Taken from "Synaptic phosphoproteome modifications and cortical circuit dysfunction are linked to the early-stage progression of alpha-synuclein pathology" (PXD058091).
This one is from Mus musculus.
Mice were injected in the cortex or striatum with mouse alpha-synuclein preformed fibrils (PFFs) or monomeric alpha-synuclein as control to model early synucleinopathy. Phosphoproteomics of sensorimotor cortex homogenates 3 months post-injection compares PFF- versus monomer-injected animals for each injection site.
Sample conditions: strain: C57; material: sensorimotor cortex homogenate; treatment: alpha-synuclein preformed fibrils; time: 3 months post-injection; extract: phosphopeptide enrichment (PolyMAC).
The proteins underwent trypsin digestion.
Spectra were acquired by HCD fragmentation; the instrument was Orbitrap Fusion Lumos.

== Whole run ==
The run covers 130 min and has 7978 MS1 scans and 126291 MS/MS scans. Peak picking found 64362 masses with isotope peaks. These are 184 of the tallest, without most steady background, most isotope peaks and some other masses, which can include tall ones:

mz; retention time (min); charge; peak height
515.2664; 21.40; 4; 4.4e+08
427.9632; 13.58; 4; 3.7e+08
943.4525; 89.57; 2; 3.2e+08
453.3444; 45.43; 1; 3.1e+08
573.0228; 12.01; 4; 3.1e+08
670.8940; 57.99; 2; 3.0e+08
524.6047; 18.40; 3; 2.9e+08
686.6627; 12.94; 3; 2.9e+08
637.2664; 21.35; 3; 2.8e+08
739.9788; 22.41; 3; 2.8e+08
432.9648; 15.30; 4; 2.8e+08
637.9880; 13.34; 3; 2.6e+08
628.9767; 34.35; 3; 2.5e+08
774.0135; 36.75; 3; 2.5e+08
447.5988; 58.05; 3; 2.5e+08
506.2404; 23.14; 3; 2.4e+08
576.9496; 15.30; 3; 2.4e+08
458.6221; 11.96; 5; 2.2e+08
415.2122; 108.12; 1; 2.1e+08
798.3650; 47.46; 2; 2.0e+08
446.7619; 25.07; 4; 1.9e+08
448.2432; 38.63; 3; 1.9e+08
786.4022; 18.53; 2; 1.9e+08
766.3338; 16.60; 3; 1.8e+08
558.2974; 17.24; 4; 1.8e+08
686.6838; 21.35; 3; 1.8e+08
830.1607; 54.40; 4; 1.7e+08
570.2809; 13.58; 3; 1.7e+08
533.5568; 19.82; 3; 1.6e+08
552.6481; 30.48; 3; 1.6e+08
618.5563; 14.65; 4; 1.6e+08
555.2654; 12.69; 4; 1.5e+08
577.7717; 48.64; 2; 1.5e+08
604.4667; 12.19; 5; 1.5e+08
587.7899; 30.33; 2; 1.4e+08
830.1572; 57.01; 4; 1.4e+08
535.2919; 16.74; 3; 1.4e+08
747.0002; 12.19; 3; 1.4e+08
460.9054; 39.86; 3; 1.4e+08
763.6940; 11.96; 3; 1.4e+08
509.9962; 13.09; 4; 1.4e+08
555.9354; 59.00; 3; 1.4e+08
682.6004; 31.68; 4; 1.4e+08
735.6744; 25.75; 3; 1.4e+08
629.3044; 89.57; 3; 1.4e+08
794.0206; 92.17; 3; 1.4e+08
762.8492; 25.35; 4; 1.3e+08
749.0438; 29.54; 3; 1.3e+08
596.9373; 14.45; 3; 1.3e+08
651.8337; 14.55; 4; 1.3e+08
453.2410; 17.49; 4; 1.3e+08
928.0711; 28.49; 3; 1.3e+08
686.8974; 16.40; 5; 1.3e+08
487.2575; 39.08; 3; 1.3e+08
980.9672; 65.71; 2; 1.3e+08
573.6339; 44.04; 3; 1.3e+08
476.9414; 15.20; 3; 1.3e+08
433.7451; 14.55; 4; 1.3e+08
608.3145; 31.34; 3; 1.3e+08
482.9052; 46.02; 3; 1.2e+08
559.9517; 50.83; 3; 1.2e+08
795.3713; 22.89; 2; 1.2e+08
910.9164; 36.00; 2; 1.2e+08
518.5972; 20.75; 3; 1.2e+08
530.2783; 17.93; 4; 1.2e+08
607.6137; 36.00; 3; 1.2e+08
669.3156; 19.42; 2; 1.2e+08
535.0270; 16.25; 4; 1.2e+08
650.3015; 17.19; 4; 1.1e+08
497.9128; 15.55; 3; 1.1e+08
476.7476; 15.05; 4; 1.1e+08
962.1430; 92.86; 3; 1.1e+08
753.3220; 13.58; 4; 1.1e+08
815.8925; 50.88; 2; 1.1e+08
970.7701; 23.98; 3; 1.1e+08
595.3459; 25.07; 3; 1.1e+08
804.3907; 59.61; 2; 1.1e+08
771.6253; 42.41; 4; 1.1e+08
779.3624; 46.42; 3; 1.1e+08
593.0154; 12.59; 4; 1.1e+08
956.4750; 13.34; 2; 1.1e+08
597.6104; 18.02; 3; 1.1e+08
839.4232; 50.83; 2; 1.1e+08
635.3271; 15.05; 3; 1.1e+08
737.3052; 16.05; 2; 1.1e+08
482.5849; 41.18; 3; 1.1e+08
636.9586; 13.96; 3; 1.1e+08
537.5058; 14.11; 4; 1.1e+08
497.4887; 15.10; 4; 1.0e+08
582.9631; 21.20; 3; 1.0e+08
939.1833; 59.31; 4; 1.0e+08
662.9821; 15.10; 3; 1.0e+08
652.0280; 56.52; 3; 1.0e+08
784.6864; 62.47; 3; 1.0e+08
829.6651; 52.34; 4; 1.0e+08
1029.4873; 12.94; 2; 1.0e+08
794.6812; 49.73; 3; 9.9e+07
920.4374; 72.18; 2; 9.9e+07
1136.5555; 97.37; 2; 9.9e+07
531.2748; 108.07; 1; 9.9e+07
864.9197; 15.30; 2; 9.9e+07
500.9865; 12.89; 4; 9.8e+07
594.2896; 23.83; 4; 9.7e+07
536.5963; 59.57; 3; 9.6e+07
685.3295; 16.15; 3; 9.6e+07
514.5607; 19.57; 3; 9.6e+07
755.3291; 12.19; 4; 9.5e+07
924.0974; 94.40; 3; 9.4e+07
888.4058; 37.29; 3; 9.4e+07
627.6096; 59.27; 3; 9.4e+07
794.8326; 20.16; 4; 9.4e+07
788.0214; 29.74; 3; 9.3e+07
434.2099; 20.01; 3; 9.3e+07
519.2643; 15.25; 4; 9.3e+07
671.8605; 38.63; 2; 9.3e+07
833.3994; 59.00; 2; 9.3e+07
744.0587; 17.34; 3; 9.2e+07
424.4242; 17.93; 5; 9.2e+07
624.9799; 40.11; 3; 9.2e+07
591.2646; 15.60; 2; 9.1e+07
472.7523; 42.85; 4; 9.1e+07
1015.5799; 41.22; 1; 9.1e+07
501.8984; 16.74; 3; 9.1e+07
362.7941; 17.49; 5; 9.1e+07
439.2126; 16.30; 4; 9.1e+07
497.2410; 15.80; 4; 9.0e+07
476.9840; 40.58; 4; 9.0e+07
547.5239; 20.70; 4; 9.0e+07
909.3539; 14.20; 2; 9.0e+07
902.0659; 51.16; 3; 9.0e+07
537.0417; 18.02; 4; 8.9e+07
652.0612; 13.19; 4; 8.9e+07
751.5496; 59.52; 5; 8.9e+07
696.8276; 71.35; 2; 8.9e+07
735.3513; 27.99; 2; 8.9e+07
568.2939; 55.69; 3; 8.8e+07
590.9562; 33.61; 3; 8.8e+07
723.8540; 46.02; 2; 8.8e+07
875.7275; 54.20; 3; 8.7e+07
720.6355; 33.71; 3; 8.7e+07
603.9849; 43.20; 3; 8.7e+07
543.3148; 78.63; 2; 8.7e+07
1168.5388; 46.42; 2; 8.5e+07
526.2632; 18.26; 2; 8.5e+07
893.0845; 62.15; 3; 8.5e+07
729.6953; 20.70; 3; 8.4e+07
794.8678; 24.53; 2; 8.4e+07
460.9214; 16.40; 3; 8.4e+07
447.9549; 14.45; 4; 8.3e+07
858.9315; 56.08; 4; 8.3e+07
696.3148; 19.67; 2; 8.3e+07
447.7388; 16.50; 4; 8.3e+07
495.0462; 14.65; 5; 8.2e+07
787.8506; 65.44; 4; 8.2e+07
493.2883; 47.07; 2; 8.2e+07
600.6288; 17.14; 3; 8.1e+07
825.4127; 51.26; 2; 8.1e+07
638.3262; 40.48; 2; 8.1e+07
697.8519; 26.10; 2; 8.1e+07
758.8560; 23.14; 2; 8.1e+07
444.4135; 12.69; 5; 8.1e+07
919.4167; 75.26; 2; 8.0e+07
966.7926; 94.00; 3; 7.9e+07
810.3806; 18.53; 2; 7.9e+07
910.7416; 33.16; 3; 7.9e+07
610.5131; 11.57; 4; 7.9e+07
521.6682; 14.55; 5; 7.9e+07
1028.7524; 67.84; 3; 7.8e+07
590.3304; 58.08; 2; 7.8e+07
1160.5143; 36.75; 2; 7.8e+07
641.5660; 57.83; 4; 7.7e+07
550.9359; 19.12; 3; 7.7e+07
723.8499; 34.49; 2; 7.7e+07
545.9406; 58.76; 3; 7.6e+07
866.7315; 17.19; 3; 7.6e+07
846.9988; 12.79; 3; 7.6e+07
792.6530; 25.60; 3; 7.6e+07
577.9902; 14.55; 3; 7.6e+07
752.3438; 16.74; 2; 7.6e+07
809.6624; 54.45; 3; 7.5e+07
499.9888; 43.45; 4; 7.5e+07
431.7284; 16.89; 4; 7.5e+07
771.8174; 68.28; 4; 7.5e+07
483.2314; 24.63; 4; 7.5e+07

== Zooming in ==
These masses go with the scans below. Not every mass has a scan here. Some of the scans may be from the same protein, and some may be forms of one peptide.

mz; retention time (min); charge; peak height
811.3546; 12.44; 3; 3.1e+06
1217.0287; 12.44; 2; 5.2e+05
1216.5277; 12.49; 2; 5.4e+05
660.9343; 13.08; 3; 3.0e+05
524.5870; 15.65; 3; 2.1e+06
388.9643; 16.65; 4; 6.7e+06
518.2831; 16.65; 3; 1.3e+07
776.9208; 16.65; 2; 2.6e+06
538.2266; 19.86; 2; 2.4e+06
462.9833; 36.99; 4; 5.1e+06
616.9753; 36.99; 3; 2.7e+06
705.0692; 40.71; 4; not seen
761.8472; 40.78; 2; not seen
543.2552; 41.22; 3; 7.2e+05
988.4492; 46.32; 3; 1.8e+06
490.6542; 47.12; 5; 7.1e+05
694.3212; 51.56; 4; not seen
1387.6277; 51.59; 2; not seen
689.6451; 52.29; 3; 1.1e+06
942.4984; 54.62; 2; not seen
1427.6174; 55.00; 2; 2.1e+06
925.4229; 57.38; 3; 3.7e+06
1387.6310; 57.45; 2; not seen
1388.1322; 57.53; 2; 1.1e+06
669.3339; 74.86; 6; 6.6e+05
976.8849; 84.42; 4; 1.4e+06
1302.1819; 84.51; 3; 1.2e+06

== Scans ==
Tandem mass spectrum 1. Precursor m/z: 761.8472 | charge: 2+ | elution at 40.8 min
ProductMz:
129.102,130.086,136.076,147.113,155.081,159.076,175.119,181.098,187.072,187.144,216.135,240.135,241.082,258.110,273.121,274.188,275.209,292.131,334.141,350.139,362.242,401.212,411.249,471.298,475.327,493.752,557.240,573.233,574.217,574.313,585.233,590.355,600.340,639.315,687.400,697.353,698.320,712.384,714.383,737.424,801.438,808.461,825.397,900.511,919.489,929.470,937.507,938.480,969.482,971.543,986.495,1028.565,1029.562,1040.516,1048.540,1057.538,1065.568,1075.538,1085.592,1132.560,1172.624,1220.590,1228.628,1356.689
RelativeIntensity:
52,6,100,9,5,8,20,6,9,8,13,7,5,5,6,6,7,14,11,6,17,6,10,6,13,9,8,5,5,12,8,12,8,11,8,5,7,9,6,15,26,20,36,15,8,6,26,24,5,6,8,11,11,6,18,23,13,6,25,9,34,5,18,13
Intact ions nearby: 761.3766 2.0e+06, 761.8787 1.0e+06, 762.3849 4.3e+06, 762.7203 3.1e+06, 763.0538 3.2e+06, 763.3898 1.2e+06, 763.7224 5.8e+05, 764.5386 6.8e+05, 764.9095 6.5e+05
Marked peaks:
  175.119 y1 +R
  639.315 y5
  825.397 y6 +W
  938.480 y7 +L
  1075.538 y8 +H
  1132.560 y9 +G
  585.233 b6
  698.320 b7 +L
  1057.538 y8-H2O
  557.240 a6
  136.076 Y immonium
Best candidate: DSSTGHLWAYTER
Posterior probability: 90%
Lower-ranked matches: -
Probable co-eluting peptide: KQTIENSQGAYQEAFDISKK, charge 3, m/z 762.39; its peaks: y1 147.113, y2 275.209, y3 362.242, b4 471.298, y4 475.327, y5 590.355, b5 600.340, b6 714.383, y6 737.424, y7 808.461, b8 929.470, y8 937.507, b9 986.495, y9 1065.568, y10 1228.628, y12 1356.689

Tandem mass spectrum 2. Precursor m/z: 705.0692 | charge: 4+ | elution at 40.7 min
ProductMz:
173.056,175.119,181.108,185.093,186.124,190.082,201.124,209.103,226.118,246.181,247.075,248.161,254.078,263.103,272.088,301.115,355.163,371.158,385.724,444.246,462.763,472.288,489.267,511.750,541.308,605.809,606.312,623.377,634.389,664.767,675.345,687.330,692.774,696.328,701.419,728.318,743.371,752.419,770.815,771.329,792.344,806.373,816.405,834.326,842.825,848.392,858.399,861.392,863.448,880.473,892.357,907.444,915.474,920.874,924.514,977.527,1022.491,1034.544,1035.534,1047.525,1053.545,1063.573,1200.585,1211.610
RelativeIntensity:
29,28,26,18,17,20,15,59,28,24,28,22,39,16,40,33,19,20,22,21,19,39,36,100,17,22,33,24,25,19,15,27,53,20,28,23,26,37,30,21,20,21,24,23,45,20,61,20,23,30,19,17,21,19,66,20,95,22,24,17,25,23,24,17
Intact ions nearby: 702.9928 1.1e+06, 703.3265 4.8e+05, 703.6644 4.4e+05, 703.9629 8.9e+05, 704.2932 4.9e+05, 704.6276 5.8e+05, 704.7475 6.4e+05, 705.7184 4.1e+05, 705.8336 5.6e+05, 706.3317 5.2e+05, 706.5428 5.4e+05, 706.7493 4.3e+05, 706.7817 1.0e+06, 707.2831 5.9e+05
Marked peaks:
  246.181 y2 +VK
  623.377 y5 +YTL
  752.419 y6 +E
  880.473 y7 +Q
  977.527 y8 +P
  489.267 y8^2
  1034.544 y9 +G
  173.056 b2 +DG
  301.115 b3 +Q
  842.825 b15^2
  892.357 b16^2 +V
  920.874 b17^2 +G
  863.448 y7-NH3
  355.163 int. PQE
Best candidate: DGQPC(cam)MDHDRQTGEGVGPQEYTLVK
Posterior probability: 90%
Lower-ranked matches: -

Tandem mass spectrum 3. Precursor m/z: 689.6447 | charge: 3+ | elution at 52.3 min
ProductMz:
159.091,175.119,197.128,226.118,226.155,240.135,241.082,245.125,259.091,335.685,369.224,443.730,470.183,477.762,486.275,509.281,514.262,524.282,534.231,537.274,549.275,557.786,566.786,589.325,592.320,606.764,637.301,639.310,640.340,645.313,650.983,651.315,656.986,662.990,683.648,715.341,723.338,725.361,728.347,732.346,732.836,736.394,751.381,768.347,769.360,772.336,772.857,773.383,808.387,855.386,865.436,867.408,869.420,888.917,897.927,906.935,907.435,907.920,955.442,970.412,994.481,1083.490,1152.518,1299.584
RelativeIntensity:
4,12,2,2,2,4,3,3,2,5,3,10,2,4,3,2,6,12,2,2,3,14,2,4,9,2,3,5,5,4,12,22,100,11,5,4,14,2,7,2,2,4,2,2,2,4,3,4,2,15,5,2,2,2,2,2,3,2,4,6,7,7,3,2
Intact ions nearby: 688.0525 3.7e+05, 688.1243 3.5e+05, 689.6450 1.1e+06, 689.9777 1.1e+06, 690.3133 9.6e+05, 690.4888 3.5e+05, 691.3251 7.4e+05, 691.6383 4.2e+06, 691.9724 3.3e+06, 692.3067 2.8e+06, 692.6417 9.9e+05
Marked peaks:
  175.119 y1 +R
  524.282 y4 +VYS
  639.310 y5 +D
  768.347 y6 +E
  855.386 y7 +S
  970.412 y8 +D
  1083.490 y9 +L
  514.262 b4
  335.685 b5^2 +R
  1299.584 b10
  245.125 y2-NH3
  1152.518 y10-H3PO4
  728.347 y12-H3PO4^2
  906.935 y15-H3PO4^2
  443.730 b7-H3PO4^2
  557.786 b9-H3PO4^2
  723.338 b12-H3PO4^2
  897.927 b15-H3PO4^2
  656.986 prec-H3PO4^3
  683.648 prec-H2O^3
  907.435 y15-H3PO4^2 iso1
Best candidate: RELDRFS(ph)LDSEDVYSR
Posterior probability: 99%
Lower-ranked matches: -

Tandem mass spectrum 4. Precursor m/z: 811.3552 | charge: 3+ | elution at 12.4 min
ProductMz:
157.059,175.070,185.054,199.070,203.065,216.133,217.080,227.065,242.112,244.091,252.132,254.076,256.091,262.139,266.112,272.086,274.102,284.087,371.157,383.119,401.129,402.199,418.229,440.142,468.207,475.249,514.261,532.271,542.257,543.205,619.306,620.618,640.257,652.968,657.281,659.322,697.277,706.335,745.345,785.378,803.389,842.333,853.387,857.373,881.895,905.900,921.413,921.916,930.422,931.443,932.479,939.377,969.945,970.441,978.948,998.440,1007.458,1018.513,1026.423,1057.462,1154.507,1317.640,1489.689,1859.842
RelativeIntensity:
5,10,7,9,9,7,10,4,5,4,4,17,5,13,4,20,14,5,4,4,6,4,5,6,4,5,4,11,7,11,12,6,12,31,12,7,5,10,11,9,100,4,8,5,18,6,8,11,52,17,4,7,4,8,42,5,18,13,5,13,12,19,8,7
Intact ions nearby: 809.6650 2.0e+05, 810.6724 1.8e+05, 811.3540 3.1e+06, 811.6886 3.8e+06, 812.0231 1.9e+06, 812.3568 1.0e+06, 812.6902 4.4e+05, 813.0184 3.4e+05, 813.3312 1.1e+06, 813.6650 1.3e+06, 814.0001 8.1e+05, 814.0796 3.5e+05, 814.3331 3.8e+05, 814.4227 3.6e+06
Marked peaks:
  262.139 y2 +DK
  418.229 y4 +GV
  475.249 y5 +G
  532.271 y6 +G
  619.306 y7 +S
  706.335 y8 +S
  803.389 y9 +P
  402.199 y9^2
  1018.513 y11 +SK
  1317.640 y15
  659.322 y15^2
  1489.689 y17 +GD
  745.345 y17^2
  853.387 y19^2 +SE
  881.895 y20^2 +G
  1859.842 y21 +P
  930.422 y21^2
  978.948 y22^2 +P
  1007.458 y23^2 +G
  203.065 b2 +DS
  514.261 y6-H2O
  785.378 y9-H2O
  921.413 y21-H2O^2
  921.916 y21-NH3^2
  969.945 y22-H2O^2
  970.441 y22-NH3^2
  185.054 b2-H2O
  272.086 b3-H2O
  401.129 b4-H2O
  175.070 a2
  199.070 int. SE-H2O
  216.133 int. SK
  217.080 int. SE
  242.112 int. PGS
  252.132 int. GPP
  256.091 int. SEG-H2O
  274.102 int. SEG
  371.157 int. SEGP
  468.207 int. PPGSE
  543.205 int. PGSEGD
Best candidate: DSSEGPPGSEGDGGGQSKPSSGGGVDK
Posterior probability: 99%
Lower-ranked matches: -

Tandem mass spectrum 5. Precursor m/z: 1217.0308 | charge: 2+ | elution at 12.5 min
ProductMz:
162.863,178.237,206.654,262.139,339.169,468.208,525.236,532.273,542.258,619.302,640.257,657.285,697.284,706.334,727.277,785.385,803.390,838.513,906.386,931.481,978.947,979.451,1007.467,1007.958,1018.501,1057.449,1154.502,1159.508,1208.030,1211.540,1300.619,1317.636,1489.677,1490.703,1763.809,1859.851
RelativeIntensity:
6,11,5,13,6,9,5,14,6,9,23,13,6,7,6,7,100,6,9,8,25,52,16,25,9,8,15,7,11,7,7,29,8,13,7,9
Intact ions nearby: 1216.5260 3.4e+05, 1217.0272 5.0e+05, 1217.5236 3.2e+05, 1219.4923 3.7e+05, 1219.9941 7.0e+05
Marked peaks:
  262.139 y2 +DK
  532.273 y6
  619.302 y7 +S
  706.334 y8 +S
  803.390 y9 +P
  931.481 y10 +K
  1018.501 y11 +S
  1317.636 y15
  1489.677 y17 +GD
  1859.851 y21
  978.947 y22^2 +P
  1007.467 y23^2 +G
  727.277 b8
  785.385 y9-H2O
  1300.619 y15-NH3
  1208.030 prec-NH3^2
  468.208 int. PPGSE
  979.451 y22^2 iso1
Best candidate: DSSEGPPGSEGDGGGQSKPSSGGGVDK isolated at M+1
Posterior probability: 99%
Lower-ranked matches: -

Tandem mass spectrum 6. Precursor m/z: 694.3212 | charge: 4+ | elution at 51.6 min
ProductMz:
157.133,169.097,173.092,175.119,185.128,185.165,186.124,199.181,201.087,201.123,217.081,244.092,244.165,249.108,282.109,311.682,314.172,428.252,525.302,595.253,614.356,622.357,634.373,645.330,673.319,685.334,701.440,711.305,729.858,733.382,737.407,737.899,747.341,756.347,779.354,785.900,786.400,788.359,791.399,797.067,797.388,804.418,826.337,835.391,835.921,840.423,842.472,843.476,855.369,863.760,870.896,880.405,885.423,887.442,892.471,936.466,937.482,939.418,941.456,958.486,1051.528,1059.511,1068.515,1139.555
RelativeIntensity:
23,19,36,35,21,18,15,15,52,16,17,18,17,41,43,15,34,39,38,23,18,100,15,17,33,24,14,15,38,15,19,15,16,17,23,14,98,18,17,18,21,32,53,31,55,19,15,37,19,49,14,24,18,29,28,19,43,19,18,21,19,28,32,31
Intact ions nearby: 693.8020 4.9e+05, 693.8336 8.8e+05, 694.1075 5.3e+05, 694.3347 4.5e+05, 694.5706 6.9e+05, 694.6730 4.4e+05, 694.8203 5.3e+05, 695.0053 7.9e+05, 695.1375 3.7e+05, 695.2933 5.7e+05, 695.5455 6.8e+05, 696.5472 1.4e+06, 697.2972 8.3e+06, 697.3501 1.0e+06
Marked peaks:
  428.252 y4
  525.302 y5 +P
  622.357 y6 +P
  311.682 y6^2
  1059.511 b9
  314.172 y3-NH3
  733.382 y7-NH3
  804.418 y8-NH3
  840.423 b7-NH3
Best candidate: FPVREDLSDVT(ph)DEDTGPAQPPPPSK
Posterior probability: 25%
Lower-ranked matches: FPVREDLS(ph)DVTDEDTGPAQPPPPSK [20%]; FPVREDLSDVTDEDT(ph)GPAQPPPPSK [15%]
The peaks do not settle the modification site.

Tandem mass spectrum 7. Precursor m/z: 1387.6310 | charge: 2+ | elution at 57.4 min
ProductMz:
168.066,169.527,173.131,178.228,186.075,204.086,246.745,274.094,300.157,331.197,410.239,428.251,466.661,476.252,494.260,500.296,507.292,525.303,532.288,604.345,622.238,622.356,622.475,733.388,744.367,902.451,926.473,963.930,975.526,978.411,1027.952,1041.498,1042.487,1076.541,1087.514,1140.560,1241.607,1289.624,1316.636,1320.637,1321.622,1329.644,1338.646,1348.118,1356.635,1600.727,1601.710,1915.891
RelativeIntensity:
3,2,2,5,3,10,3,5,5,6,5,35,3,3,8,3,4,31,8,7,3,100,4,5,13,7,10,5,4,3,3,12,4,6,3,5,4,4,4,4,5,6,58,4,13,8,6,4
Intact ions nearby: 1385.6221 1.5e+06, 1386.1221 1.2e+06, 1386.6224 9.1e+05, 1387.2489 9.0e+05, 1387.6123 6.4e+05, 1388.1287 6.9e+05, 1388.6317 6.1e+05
Marked peaks:
  331.197 y3 +PSK
  428.251 y4 +P
  525.303 y5 +P
  622.356 y6 +P
  975.526 y10
  1320.637 y13 +EDT
  500.296 b4
  744.367 b6 +ED
  410.239 y4-H2O
  507.292 y5-H2O
  604.345 y6-H2O
  733.388 y7-NH3
  926.473 b8-H3PO4
  1041.498 b9-H3PO4
  1140.560 b10-H3PO4
  1241.607 b11-H3PO4
  1356.635 b12-H3PO4
  963.930 b18-H3PO4^2
  1338.646 prec-H3PO4^2
  476.252 int. PPPPS
Best candidate: FPVREDLS(ph)DVTDEDTGPAQPPPPSK
Posterior probability: 95%
Lower-ranked matches: -

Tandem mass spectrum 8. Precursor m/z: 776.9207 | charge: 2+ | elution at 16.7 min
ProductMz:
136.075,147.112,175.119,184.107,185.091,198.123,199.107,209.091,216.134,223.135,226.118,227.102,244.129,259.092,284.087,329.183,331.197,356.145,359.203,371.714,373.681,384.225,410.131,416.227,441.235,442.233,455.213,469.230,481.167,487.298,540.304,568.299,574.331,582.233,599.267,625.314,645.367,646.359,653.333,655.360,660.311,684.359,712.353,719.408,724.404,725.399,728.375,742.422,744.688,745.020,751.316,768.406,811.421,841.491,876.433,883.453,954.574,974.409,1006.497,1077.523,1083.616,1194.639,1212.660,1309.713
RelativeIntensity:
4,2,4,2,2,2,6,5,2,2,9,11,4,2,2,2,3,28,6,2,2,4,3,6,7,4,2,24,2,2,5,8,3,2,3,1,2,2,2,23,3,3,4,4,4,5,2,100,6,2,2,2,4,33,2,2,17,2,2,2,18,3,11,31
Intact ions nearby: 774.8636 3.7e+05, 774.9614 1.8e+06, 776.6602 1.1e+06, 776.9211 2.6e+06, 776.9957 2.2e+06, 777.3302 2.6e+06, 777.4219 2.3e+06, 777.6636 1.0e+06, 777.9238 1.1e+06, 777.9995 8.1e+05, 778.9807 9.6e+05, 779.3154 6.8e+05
Marked peaks:
  175.119 y1 +R
  359.203 y3 +PS
  487.298 y4 +K
  574.331 y5 +S
  645.367 y6 +A
  742.422 y7 +P
  371.714 y7^2
  841.491 y8 +V
  954.574 y9 +I
  1083.616 y10 +E
  1212.660 y11 +E
  1309.713 y12 +P
  655.360 y12^2
  719.408 y13^2 +K
  244.129 b2 +DK
  599.267 b5 +PEE
  712.353 b6 +I
  811.421 b7 +V
  1194.639 b11
  724.404 y7-H2O
  725.399 y7-NH3
  226.118 b2-H2O
  227.102 b2-NH3
  216.134 a2
  684.359 a6
  768.406 prec-NH3^2
  185.091 int. PS
  259.092 int. EE
  356.145 int. PEE
  384.225 int. PASK
  469.230 int. PEEI
  568.299 int. PEEIV
Best candidate: DKPEEIVPASKPSR
Posterior probability: 99%
Lower-ranked matches: -

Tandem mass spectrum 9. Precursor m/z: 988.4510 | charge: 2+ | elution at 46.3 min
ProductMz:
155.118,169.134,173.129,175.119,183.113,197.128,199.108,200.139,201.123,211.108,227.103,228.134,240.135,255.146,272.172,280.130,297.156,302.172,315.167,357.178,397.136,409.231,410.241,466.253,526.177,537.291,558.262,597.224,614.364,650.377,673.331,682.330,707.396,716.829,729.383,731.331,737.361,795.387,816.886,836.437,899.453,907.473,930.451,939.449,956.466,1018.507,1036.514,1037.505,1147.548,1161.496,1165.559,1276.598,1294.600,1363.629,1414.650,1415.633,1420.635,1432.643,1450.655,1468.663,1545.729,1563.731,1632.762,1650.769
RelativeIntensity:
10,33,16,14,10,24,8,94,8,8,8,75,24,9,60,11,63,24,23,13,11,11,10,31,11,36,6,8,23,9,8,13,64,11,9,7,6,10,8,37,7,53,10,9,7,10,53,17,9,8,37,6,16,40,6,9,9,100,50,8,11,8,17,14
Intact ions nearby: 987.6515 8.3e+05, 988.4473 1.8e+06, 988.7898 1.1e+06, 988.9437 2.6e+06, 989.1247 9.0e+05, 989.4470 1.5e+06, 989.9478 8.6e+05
Marked peaks:
  175.119 y1 +R
  272.172 y2 +P
  409.231 y3 +H
  466.253 y4 +G
  537.291 y5 +A
  650.377 y6 +L
  707.396 y7 +G
  836.437 y8 +E
  907.473 y9 +A
  1036.514 y10 +E
  1165.559 y11 +E
  1294.600 y12 +E
  228.134 b2 +NI
  315.167 b3 +S
  255.146 y2-NH3
  1018.507 y10-H2O
  1147.548 y11-H2O
  1276.598 y12-H2O
  1363.629 y13-H3PO4
  1450.655 y14-H3PO4
  1563.731 y15-H3PO4
  1650.769 y16-H3PO4
  211.108 b2-NH3
  297.156 b3-H2O
  410.241 b4-H2O
  200.139 a2
  939.449 prec-H3PO4^2
  173.129 int. IS-CO
  183.113 int. IS-H2O
  201.123 int. IS
Best candidate: NISLSS(ph)EEEAEGLAGHPR
Posterior probability: 85%
Lower-ranked matches: NISLS(ph)SEEEAEGLAGHPR [5%]
The peaks do not settle the modification site.

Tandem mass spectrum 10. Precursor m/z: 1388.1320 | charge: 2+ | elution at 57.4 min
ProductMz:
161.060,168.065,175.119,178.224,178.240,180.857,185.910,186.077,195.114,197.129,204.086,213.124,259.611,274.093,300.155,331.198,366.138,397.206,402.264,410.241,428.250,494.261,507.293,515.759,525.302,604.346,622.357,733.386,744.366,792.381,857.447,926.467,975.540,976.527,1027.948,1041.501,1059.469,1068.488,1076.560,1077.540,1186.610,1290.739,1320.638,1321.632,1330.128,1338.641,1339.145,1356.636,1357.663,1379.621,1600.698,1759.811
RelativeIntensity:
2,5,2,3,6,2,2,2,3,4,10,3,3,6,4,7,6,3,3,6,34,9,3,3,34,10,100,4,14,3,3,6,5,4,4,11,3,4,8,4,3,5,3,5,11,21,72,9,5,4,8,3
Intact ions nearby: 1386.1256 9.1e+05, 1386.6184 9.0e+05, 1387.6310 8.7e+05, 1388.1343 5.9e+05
Marked peaks:
  331.198 y3 +PSK
  428.250 y4 +P
  525.302 y5 +P
  622.357 y6 +P
  1076.560 y11
  1320.638 y13 +ED
  744.366 b6
  857.447 b7 +L
  410.241 y4-H2O
  507.293 y5-H2O
  604.346 y6-H2O
  733.386 y7-NH3
  926.467 b8-H3PO4
  1041.501 b9-H3PO4
  1356.636 b12-H3PO4
  1600.698 b14-H3PO4
  1338.641 prec-H3PO4^2
  195.114 int. PP
  197.129 int. PV
  1321.632 y13 iso1
  1339.145 prec-H3PO4^2 iso1
Best candidate: FPVREDLS(ph)DVTDEDTGPAQPPPPSK isolated at M+1
Posterior probability: 85%
Lower-ranked matches: -

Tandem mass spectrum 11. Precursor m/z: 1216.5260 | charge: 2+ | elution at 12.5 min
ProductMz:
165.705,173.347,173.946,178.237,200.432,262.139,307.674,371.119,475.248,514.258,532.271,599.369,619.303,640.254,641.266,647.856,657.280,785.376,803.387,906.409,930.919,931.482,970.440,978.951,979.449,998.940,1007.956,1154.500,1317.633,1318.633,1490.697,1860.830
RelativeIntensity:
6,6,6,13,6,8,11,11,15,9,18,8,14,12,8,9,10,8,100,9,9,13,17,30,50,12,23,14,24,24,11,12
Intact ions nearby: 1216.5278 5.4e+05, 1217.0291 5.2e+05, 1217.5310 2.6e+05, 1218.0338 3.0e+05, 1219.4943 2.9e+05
Same neutral mass as scan 4, in a different charge state and at about the same time. Recurring here: that scan's y2, y5, y6, y7, y9, y15 and y22^2.
Marked peaks:
  262.139 y2 +DK
  475.248 y5 +GGV
  532.271 y6 +G
  619.303 y7 +S
  803.387 y9 +PS
  931.482 y10 +K
  1317.633 y15
  978.951 y22^2
  514.258 y6-H2O
  785.376 y9-H2O
  970.440 y22-NH3^2
  998.940 y23-NH3^2
  979.449 y22^2 iso1
  1318.633 y15 iso1
Best candidate: DSSEGPPGSEGDGGGQSKPSSGGGVDK
Posterior probability: 90%
Lower-ranked matches: -

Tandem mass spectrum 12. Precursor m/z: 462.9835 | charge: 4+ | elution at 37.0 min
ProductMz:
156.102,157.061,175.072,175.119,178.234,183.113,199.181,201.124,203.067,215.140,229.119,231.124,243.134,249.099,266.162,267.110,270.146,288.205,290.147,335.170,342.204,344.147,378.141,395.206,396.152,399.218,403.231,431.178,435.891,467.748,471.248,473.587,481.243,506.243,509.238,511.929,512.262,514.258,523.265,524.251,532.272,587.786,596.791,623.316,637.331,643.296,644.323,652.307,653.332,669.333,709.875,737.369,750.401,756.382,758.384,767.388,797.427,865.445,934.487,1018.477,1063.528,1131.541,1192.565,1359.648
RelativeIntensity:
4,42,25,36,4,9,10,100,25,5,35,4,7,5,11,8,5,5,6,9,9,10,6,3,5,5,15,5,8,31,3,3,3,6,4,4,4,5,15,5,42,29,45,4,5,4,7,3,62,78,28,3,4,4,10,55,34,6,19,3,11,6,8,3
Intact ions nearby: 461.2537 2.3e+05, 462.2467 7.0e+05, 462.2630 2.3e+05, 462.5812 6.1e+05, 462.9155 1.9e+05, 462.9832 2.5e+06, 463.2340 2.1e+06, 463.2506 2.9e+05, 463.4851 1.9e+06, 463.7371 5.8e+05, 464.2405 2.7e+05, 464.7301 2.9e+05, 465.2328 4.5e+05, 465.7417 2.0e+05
Marked peaks:
  175.119 y1 +R
  290.147 y2 +D
  403.231 y3 +L
  532.272 y4 +E
  669.333 y5 +H
  335.170 y5^2
  797.427 y6 +K
  399.218 y6^2
  934.487 y7 +H
  467.748 y7^2
  1063.528 y8 +E
  1192.565 y9 +E
  596.791 y9^2
  653.332 y10^2 +L
  435.891 y10^3
  709.875 y11^2 +L
  473.587 y11^3
  767.388 y12^2 +D
  511.929 y12^3
  203.067 b2 +SD
  431.178 b4 +ID
  514.258 y4-H2O
  652.307 y5-NH3
  523.265 y8-H2O^2
  587.786 y9-H2O^2
  644.323 y10-H2O^2
  758.384 y12-H2O^2
  175.072 a2
  201.124 int. DI-CO
  215.140 int. LE-CO
  229.119 int. DI
  243.134 int. LE
  249.099 int. EH-H2O
  266.162 int. HK
  267.110 int. EH
  342.204 int. IDL
  344.147 int. DID
  378.141 int. EEH-H2O
  395.206 int. EHK
  396.152 int. EEH
  471.248 int. DLLE
  509.238 int. LEEH
  524.251 int. EEHK
  512.262 y12^3 iso1
Best candidate: SDIDLLEEHKHELDR
Posterior probability: 99%
Lower-ranked matches: -

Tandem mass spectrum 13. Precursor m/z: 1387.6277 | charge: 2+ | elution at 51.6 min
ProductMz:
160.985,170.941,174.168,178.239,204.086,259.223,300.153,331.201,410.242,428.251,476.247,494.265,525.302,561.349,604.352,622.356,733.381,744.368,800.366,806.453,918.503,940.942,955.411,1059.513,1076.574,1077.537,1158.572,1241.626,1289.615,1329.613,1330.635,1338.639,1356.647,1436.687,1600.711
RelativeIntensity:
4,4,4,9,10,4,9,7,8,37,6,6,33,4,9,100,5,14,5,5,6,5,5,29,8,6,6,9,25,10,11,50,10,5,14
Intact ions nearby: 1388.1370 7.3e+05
The same precursor as scan 7, but 6 min earlier. A modification may sit on another residue here, which would move the fragments between the two sites. Recurring here: that scan's b6, y3, y4, y5 and y6.
Marked peaks:
  331.201 y3 +PSK
  428.251 y4 +P
  525.302 y5 +P
  622.356 y6 +P
  918.503 y9 +PAQ
  1076.574 y11 +TG
  744.368 b6
  1059.513 b9 +LSD
  1158.572 b10 +V
  410.242 y4-H2O
  604.352 y6-H2O
  733.381 y7-NH3
  1241.626 b11-H3PO4
  1356.647 b12-H3PO4
  1600.711 b14-H3PO4
  1338.639 prec-H3PO4^2
  476.247 int. PPPPS
Best candidate: FPVREDLSDVT(ph)DEDTGPAQPPPPSK
Posterior probability: 90%
Lower-ranked matches: -

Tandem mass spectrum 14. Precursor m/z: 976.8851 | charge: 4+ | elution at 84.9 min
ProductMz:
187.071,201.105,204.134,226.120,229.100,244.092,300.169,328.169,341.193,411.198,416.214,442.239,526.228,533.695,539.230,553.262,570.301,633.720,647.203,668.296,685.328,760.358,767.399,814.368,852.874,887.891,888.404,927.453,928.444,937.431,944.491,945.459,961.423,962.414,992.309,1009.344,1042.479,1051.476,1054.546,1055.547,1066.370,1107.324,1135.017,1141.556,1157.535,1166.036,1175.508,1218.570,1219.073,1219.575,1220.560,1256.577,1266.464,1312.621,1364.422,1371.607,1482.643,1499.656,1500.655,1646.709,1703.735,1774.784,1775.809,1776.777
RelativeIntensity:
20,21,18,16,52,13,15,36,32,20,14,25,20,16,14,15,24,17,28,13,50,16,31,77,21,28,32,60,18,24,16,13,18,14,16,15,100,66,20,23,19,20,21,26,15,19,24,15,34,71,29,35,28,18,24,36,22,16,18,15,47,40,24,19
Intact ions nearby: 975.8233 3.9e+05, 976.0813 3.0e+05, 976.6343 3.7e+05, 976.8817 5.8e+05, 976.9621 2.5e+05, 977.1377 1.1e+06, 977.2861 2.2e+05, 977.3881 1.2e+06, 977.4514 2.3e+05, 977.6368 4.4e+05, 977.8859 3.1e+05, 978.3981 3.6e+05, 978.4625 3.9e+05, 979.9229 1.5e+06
Marked peaks:
  204.134 y2 +GK
  341.193 y3 +H
  442.239 y4 +T
  570.301 y5 +Q
  685.328 y6 +D
  814.368 y7 +E
  927.453 y8 +I
  1042.479 y9 +D
  1141.556 y10 +V
  1256.577 y11 +D
  1371.607 y12 +D
  1499.656 y13 +Q
  1646.709 y14 +F
  1703.735 y15 +G
  1774.784 y16 +A
  887.891 y16^2
  937.431 y17^2 +V
  1051.476 y19^2 +PM
  411.198 b4
  526.228 b5 +D
  668.296 y6-NH3
  1482.643 y13-NH3
  992.309 b9-H3PO4
  1107.324 b10-H3PO4
  1364.422 b13-H3PO4
  187.071 int. GE
  201.105 int. PM-CO
  226.120 int. PQ
  229.100 int. PM
  244.092 int. QD
  328.169 int. PMV
  1500.655 y13 iso1
Best candidate: GPQQDS(ph)DS(ph)DDGEALGGNPMVAGFQDDVDIEDQTHGK
Posterior probability: 99%
Lower-ranked matches: -

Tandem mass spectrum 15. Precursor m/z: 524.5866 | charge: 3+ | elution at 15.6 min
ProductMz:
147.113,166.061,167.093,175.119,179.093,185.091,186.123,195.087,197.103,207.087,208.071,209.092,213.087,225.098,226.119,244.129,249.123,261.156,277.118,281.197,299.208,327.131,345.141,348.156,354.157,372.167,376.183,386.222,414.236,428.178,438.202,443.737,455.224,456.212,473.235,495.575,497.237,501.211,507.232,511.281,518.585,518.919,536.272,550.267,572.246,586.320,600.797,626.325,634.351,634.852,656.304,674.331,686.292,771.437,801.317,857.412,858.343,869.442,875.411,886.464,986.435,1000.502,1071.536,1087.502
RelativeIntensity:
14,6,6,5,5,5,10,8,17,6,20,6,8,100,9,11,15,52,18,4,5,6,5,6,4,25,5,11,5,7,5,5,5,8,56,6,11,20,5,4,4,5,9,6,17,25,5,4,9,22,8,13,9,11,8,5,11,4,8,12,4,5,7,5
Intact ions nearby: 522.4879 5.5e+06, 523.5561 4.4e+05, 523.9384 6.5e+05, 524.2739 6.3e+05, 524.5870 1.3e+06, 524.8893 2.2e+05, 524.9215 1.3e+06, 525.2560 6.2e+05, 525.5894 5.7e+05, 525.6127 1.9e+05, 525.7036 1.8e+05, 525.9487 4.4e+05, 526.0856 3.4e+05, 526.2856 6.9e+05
Marked peaks:
  147.113 y1 +K
  261.156 y2 +N
  376.183 y3 +D
  473.235 y4 +P
  586.320 y5 +L
  771.437 y7 +GK
  386.222 y7^2
  886.464 y8 +N(deam)
  443.737 y8^2
  1000.502 y9 +N
  1071.536 y10 +A
  536.272 y10^2
  600.797 y11^2 +E
  674.331 y12^2 +F
  495.575 y13^3 +H
  225.098 b2 +SH
  372.167 b3 +F
  501.211 b4 +E
  572.246 b5 +A
  686.292 b6 +N
  801.317 b7 +N(deam)
  858.343 b8 +G
  986.435 b9 +K
  550.267 b10^2 +L
  656.304 b12^2 +PD
  244.129 y2-NH3
  455.224 y4-H2O
  456.212 y4-NH3
  869.442 y8-NH3
  207.087 b2-H2O
  354.157 b3-H2O
  197.103 a2
  518.585 prec-H2O^3
  185.091 int. PD-CO
  186.123 int. GK
  213.087 int. PD
  249.123 int. FE-CO
  277.118 int. FE
  299.208 int. GKL
  327.131 int. PDN
  348.156 int. FEA
  414.236 int. N(deam)GKL
  518.919 prec-H2O^3 iso1
Best candidate: SHFEANN(deam)GKLPDNK
Posterior probability: 99%
Lower-ranked matches: -

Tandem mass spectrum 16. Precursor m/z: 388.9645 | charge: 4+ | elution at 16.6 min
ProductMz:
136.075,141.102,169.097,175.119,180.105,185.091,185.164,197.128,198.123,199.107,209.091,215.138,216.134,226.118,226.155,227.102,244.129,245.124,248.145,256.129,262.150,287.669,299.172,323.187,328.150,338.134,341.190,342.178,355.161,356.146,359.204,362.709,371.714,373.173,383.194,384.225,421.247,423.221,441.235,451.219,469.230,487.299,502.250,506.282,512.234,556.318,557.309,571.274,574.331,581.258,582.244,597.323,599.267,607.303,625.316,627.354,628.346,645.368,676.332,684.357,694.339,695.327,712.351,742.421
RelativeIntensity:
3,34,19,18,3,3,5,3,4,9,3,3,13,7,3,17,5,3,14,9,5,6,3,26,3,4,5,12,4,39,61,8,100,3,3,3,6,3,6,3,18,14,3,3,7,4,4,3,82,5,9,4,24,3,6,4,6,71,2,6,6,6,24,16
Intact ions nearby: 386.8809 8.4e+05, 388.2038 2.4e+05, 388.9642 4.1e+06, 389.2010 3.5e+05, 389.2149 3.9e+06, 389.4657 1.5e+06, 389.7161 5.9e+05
The same neutral mass as scan 8, at another charge and at about the same time. Recurring here: that scan's b6, y1, y3, y4, y5, y6, y7 and y7^2.
Marked peaks:
  175.119 y1 +R
  262.150 y2 +S
  359.204 y3 +P
  180.105 y3^2
  487.299 y4 +K
  574.331 y5 +S
  287.669 y5^2
  645.368 y6 +A
  323.187 y6^2
  742.421 y7 +P
  371.714 y7^2
  248.145 y7^3
  421.247 y8^2 +V
  244.129 b2 +DK
  599.267 b5 +PEE
  712.351 b6 +I
  245.124 y2-NH3
  341.190 y3-H2O
  342.178 y3-NH3
  556.318 y5-H2O
  557.309 y5-NH3
  627.354 y6-H2O
  628.346 y6-NH3
  362.709 y7-H2O^2
  226.118 b2-H2O
  227.102 b2-NH3
  581.258 b5-H2O
  582.244 b5-NH3
  694.339 b6-H2O
  695.327 b6-NH3
  216.134 a2
  571.274 a5
  684.357 a6
  141.102 int. PA-CO
  169.097 int. PA
  185.091 int. PS
  197.128 int. VP
  226.155 int. KP
  256.129 int. PAS
  338.134 int. PEE-H2O
  356.146 int. PEE
  384.225 int. PASK
  469.230 int. PEEI
Best candidate: DKPEEIVPASKPSR
Posterior probability: 98%
Lower-ranked matches: -

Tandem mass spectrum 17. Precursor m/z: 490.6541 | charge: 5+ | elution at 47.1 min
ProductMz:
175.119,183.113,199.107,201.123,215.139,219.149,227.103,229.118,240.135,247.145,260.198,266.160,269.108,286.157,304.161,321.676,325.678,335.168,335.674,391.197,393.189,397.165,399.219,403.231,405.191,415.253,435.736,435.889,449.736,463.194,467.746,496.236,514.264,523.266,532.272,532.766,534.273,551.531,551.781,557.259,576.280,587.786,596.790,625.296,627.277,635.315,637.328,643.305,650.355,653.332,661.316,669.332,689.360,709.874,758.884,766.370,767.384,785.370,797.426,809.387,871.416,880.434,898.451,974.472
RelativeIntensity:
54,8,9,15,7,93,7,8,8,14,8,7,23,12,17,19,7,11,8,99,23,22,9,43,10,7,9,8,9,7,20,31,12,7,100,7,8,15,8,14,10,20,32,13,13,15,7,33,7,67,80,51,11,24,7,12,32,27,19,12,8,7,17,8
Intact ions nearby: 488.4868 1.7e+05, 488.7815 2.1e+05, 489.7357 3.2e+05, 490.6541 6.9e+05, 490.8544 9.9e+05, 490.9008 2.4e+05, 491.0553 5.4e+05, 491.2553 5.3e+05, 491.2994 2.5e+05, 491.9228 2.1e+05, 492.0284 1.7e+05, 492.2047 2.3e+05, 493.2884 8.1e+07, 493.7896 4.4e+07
Compared with scan 12, the neutral mass is about 600.33 Da heavier. The peaks in common include that scan's y6, y6^2, y7^2, y9^2, y10^2, y10^3, y11^2 and y12^2.
Marked peaks:
  175.119 y1 +R
  403.231 y3 +LD
  532.272 y4 +E
  669.332 y5 +H
  335.168 y5^2
  797.426 y6 +K
  399.219 y6^2
  467.746 y7^2 +H
  596.790 y9^2 +EE
  653.332 y10^2 +L
  435.889 y10^3
  709.874 y11^2 +L
  767.384 y12^2 +D
  247.145 b2 +FV
  514.264 y4-H2O
  523.266 y8-H2O^2
  587.786 y9-H2O^2
  449.736 b8-H2O^2
  219.149 a2
  199.107 int. PE-CO
  201.123 int. DI-CO
  227.103 int. PE
  229.118 int. DI
  266.160 int. HK
  557.259 int. PEKSD
Best candidate: FVPEKSDIDLLEEHKHELDR
Posterior probability: 99%
Lower-ranked matches: -

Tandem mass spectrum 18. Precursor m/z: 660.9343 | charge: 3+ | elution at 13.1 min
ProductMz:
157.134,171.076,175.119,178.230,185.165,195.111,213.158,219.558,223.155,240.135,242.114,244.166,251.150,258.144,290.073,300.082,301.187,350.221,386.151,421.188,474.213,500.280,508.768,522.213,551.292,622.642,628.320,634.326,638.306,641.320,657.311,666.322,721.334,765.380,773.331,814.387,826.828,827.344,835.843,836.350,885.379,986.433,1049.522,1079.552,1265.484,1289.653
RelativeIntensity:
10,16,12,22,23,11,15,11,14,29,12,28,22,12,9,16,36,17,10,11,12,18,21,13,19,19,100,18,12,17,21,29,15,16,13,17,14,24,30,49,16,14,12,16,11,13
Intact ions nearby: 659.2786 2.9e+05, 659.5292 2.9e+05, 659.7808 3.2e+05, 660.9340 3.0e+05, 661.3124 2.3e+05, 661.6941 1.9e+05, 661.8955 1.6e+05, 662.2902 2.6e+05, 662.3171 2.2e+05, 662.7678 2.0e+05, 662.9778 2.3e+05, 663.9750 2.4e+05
Marked peaks:
  244.166 y2 +PK
  301.187 y3 +G
  500.280 y5 +AQ
  251.150 b2 +HI
  350.221 b3 +V
  551.292 b5 +SN
  666.322 b6 +D
  421.188 y8-H2O^2
  522.213 y10-H3PO4^2
  223.155 a2
Best candidate: HIVSNDSSDS(ph)DDEAQGPK
Posterior probability: 40%
Lower-ranked matches: HIVSNDSS(ph)DSDDEAQGPK [30%]; HIVSNDS(ph)SDSDDEAQGPK [20%]
The peaks do not settle the modification site.

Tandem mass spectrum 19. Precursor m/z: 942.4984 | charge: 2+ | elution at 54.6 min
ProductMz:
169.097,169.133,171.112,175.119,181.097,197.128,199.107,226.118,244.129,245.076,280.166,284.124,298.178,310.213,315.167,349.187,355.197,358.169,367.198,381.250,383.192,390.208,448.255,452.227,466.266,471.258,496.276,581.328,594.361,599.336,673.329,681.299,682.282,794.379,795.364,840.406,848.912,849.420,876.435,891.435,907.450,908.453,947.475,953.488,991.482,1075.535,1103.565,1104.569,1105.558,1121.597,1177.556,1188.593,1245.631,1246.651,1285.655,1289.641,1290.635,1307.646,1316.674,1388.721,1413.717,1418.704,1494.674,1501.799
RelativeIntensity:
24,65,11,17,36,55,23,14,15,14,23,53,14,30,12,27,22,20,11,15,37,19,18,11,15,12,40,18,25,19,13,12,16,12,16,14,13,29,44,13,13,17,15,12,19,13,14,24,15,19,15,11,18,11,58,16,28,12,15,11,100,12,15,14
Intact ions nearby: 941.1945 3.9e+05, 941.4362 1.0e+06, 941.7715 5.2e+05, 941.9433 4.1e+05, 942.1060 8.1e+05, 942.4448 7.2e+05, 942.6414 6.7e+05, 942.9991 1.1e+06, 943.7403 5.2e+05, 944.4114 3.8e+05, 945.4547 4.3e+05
Marked peaks:
  175.119 y1 +R
  947.475 y8
  1075.535 y9 +Q
  1188.593 y10 +L
  1245.631 y11 +G
  1316.674 y12 +A
  1413.717 y13 +P
  244.129 b2 +DK
  358.169 b3 +N
  471.258 b4 +I
  226.118 b2-H2O
Best candidate: DKNIPAGLQSMNQALQR
Posterior probability: 90%
Lower-ranked matches: -

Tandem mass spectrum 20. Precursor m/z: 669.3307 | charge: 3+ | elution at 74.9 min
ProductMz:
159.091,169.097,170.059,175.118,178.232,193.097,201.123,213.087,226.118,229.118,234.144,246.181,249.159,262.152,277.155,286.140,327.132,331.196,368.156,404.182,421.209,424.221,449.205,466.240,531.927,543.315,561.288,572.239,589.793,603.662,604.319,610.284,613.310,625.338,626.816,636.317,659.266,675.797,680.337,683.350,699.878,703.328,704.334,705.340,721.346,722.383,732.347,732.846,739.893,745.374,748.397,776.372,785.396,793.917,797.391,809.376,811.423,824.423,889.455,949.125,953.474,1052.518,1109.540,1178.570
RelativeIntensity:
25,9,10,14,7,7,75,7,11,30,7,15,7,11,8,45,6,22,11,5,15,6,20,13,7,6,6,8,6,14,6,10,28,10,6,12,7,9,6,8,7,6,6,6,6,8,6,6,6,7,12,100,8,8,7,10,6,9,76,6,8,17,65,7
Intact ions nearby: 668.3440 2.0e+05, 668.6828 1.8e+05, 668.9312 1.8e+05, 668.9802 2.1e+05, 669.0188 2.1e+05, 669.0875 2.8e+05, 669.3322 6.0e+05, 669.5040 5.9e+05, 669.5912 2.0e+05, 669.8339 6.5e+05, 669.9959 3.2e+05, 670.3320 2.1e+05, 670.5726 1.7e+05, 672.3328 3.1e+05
Marked peaks:
  175.118 y1 +R
  824.423 y6
  1052.518 y8 +DI
  1109.540 y9 +G
  277.155 b2 +YI
  610.284 b5 +GFE
  249.159 a2
Best candidate: YIGFETANGDIFIC(cam)TQR isolated at M+1
Posterior probability: 45%
Lower-ranked matches: YIGFETAN(deam)GDIFIC(cam)TQR [10%]
The 1 Da shift has two readings: isotope or deamidation.

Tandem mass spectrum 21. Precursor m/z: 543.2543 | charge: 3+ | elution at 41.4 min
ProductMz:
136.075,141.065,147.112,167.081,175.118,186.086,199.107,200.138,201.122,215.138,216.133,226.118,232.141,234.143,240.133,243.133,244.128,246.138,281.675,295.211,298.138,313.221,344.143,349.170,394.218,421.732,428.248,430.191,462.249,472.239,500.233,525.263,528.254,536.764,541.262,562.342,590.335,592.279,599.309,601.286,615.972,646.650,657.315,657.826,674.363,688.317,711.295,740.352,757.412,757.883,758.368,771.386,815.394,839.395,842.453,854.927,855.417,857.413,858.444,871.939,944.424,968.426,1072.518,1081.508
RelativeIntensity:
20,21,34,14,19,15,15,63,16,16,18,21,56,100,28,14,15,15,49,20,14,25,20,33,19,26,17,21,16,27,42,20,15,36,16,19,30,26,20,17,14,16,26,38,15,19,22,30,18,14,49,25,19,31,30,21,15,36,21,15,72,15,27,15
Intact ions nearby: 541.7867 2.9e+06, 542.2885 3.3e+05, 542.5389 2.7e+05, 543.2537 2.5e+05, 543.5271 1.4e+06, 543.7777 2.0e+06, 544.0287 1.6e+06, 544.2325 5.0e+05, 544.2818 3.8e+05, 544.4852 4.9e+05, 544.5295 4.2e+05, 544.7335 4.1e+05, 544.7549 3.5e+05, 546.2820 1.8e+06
Marked peaks:
  147.112 y1 +K
  234.143 y2 +S
  674.363 y6
  688.317 b6
  216.133 y2-H2O
  842.453 y8-H3PO4
  421.732 y8-H3PO4^2
  394.218 b4-H3PO4
  246.138 b5-H3PO4^2
  590.335 b6-H3PO4
  592.279 b11-H3PO4^2
Best candidate: RAPS(ph)PVVS(ph)PTELSK
Posterior probability: 95%
Lower-ranked matches: -

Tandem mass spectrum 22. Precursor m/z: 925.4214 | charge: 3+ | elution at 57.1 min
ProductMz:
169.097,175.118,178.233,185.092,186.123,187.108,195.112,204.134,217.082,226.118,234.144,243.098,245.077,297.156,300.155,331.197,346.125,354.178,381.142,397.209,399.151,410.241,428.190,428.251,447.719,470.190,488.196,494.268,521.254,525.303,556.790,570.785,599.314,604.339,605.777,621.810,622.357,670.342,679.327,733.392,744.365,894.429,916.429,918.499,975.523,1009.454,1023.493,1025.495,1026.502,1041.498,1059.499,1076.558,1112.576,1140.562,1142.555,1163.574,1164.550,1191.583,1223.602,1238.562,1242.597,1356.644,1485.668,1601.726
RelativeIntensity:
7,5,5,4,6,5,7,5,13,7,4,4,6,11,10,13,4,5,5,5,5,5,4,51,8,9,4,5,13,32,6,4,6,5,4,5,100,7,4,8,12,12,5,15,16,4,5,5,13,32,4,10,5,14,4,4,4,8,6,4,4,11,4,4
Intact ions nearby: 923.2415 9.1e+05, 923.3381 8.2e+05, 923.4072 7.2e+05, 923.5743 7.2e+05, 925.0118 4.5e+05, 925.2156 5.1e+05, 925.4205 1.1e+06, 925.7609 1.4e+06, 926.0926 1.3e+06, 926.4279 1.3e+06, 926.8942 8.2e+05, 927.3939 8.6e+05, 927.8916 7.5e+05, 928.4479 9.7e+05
The same neutral mass as scan 13, at another charge, but 6 min later. A modification may sit on another residue here, which would move the fragments between the two sites. Shared peaks include that scan's b6, y3, y4, y5, y6, y9 and y11.
Marked peaks:
  234.144 y2 +SK
  331.197 y3 +P
  428.251 y4 +P
  525.303 y5 +P
  622.357 y6 +P
  918.499 y9 +PAQ
  975.523 y10 +G
  1076.558 y11 +T
  1191.583 y12 +D
  744.365 b6
  1238.562 b10
  410.241 y4-H2O
  604.339 y6-H2O
  733.392 y7-NH3
  1041.498 b9-H3PO4
  521.254 b9-H3PO4^2
  1140.562 b10-H3PO4
  570.785 b10-H3PO4^2
  1356.644 b12-H3PO4
  1485.668 b13-H3PO4
  169.097 int. PA
  185.092 int. PS
  195.112 int. PP
  217.082 int. TD
  226.118 int. QP
  245.077 int. ED
  297.156 int. PAQ
  346.125 int. TDE
  354.178 int. GPAQ
Best candidate: FPVREDLS(ph)DVTDEDTGPAQPPPPSK
Posterior probability: 99%
Lower-ranked matches: -

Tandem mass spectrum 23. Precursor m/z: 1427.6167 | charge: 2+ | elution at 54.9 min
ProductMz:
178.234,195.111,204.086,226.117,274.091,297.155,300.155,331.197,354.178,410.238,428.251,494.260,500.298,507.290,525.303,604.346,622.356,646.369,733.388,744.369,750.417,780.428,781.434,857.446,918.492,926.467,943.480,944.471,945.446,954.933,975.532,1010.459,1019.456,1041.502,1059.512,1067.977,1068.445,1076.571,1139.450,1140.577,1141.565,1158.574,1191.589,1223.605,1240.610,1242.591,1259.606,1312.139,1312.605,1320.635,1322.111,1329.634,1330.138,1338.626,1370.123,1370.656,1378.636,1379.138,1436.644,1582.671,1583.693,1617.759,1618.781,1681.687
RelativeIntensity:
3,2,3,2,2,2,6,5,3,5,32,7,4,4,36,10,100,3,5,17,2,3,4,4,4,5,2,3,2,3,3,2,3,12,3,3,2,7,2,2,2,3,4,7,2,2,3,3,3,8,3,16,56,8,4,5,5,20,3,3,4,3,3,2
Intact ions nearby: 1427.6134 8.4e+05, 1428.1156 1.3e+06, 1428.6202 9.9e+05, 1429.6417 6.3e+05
Relative to scan 7, the neutral mass is about 79.97 Da heavier. Recurring here: scan 7's b4, b6, y3, y4, y5, y6, y10 and y13.
Marked peaks:
  331.197 y3 +PSK
  428.251 y4 +P
  525.303 y5 +P
  622.356 y6 +P
  750.417 y7 +Q
  918.492 y9 +PA
  975.532 y10 +G
  1076.571 y11 +T
  1191.589 y12 +D
  1320.635 y13 +E
  500.298 b4
  744.369 b6 +ED
  857.446 b7 +L
  410.238 y4-H2O
  507.290 y5-H2O
  604.346 y6-H2O
  733.388 y7-NH3
  1617.759 y16-H3PO4
  926.467 b8-H3PO4
  1041.502 b9-H3PO4
  1140.577 b10-H3PO4
  1378.636 prec-H3PO4^2
  195.111 int. PP
  226.117 int. QP
  297.155 int. PAQ
  354.178 int. GPAQ
Best candidate: FPVREDLS(ph)DVT(ph)DEDTGPAQPPPPSK
Posterior probability: 95%
Lower-ranked matches: -

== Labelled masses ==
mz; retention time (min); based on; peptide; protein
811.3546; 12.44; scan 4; DSSEGPPGSEGDGGGQSKPSSGGGVDK; Snrk
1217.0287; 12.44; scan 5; DSSEGPPGSEGDGGGQSKPSSGGGVDK isolated at M+1; Snrk
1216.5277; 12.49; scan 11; DSSEGPPGSEGDGGGQSKPSSGGGVDK; Snrk
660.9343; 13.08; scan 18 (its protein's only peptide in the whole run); HIVSNDSSDS(ph)DDEAQGPK (site uncertain); Pla2g4a (rests on one peptide)
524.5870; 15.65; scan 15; SHFEANN(deam)GKLPDNK; Lars1
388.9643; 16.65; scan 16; DKPEEIVPASKPSR; Shank2
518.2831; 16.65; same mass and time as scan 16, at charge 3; DKPEEIVPASKPSR; Shank2
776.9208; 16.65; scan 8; DKPEEIVPASKPSR; Shank2
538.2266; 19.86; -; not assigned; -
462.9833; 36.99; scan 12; SDIDLLEEHKHELDR; Daam1
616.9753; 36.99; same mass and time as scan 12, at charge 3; SDIDLLEEHKHELDR; Daam1
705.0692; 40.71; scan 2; DGQPC(cam)MDHDRQTGEGVGPQEYTLVK; Lars1
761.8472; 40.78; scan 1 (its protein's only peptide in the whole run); DSSTGHLWAYTER; Vps18 (rests on one peptide)
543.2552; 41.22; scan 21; RAPS(ph)PVVS(ph)PTELSK; Shank2
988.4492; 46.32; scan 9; NISLSS(ph)EEEAEGLAGHPR (site uncertain); Rabl6
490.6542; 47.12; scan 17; FVPEKSDIDLLEEHKHELDR; Daam1
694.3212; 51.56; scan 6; FPVREDLSDVT(ph)DEDTGPAQPPPPSK (only a guess); Rabl6, if the peptide is right
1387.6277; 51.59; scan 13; FPVREDLSDVT(ph)DEDTGPAQPPPPSK; Rabl6
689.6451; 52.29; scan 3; RELDRFS(ph)LDSEDVYSR; Shank2
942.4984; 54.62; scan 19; DKNIPAGLQSMNQALQR; Rabl6
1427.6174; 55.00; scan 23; FPVREDLS(ph)DVT(ph)DEDTGPAQPPPPSK; Rabl6
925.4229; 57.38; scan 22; FPVREDLS(ph)DVTDEDTGPAQPPPPSK; Rabl6
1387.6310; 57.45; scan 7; FPVREDLS(ph)DVTDEDTGPAQPPPPSK; Rabl6
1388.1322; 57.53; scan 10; FPVREDLS(ph)DVTDEDTGPAQPPPPSK isolated at M+1; Rabl6
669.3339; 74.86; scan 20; YIGFETANGDIFIC(cam)TQR isolated at M+1 (only a guess); Lars1, if the peptide is right
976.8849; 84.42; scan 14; GPQQDS(ph)DS(ph)DDGEALGGNPMVAGFQDDVDIEDQTHGK; Rabl6
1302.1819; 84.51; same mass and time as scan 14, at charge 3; GPQQDS(ph)DS(ph)DDGEALGGNPMVAGFQDDVDIEDQTHGK; Rabl6

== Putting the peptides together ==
- Scans 2 and 15: 2 peptides of Leucine--tRNA ligase, cytoplasmic (Lars1, Q8BMJ2). These scans cover residues 246-270 and 959-972 of its 1178 residues. Scan 20 may belong here too.
- Scans 3, 8, 16 and 21: 3 peptides of SH3 and multiple ankyrin repeat domains protein 2 (Shank2, Q80Z38). These scans cover residues 395-408, 580-595 and 1331-1344 of its 1476 residues.
- Scans 7, 9, 10, 13, 14, 19, 22 and 23: 4 peptides of Rab-like protein 6 (Rabl6, Q5U3K5). These scans cover residues 18-34, 431-466, 478-495 and 587-611 of its 725 residues. Scan 6 may belong here too.
- Scans 12 and 17: 2 peptides of Disheveled-associated activator of morphogenesis 1 (Daam1, Q8BPM0). These scans cover residues 733-752 of its 1077 residues.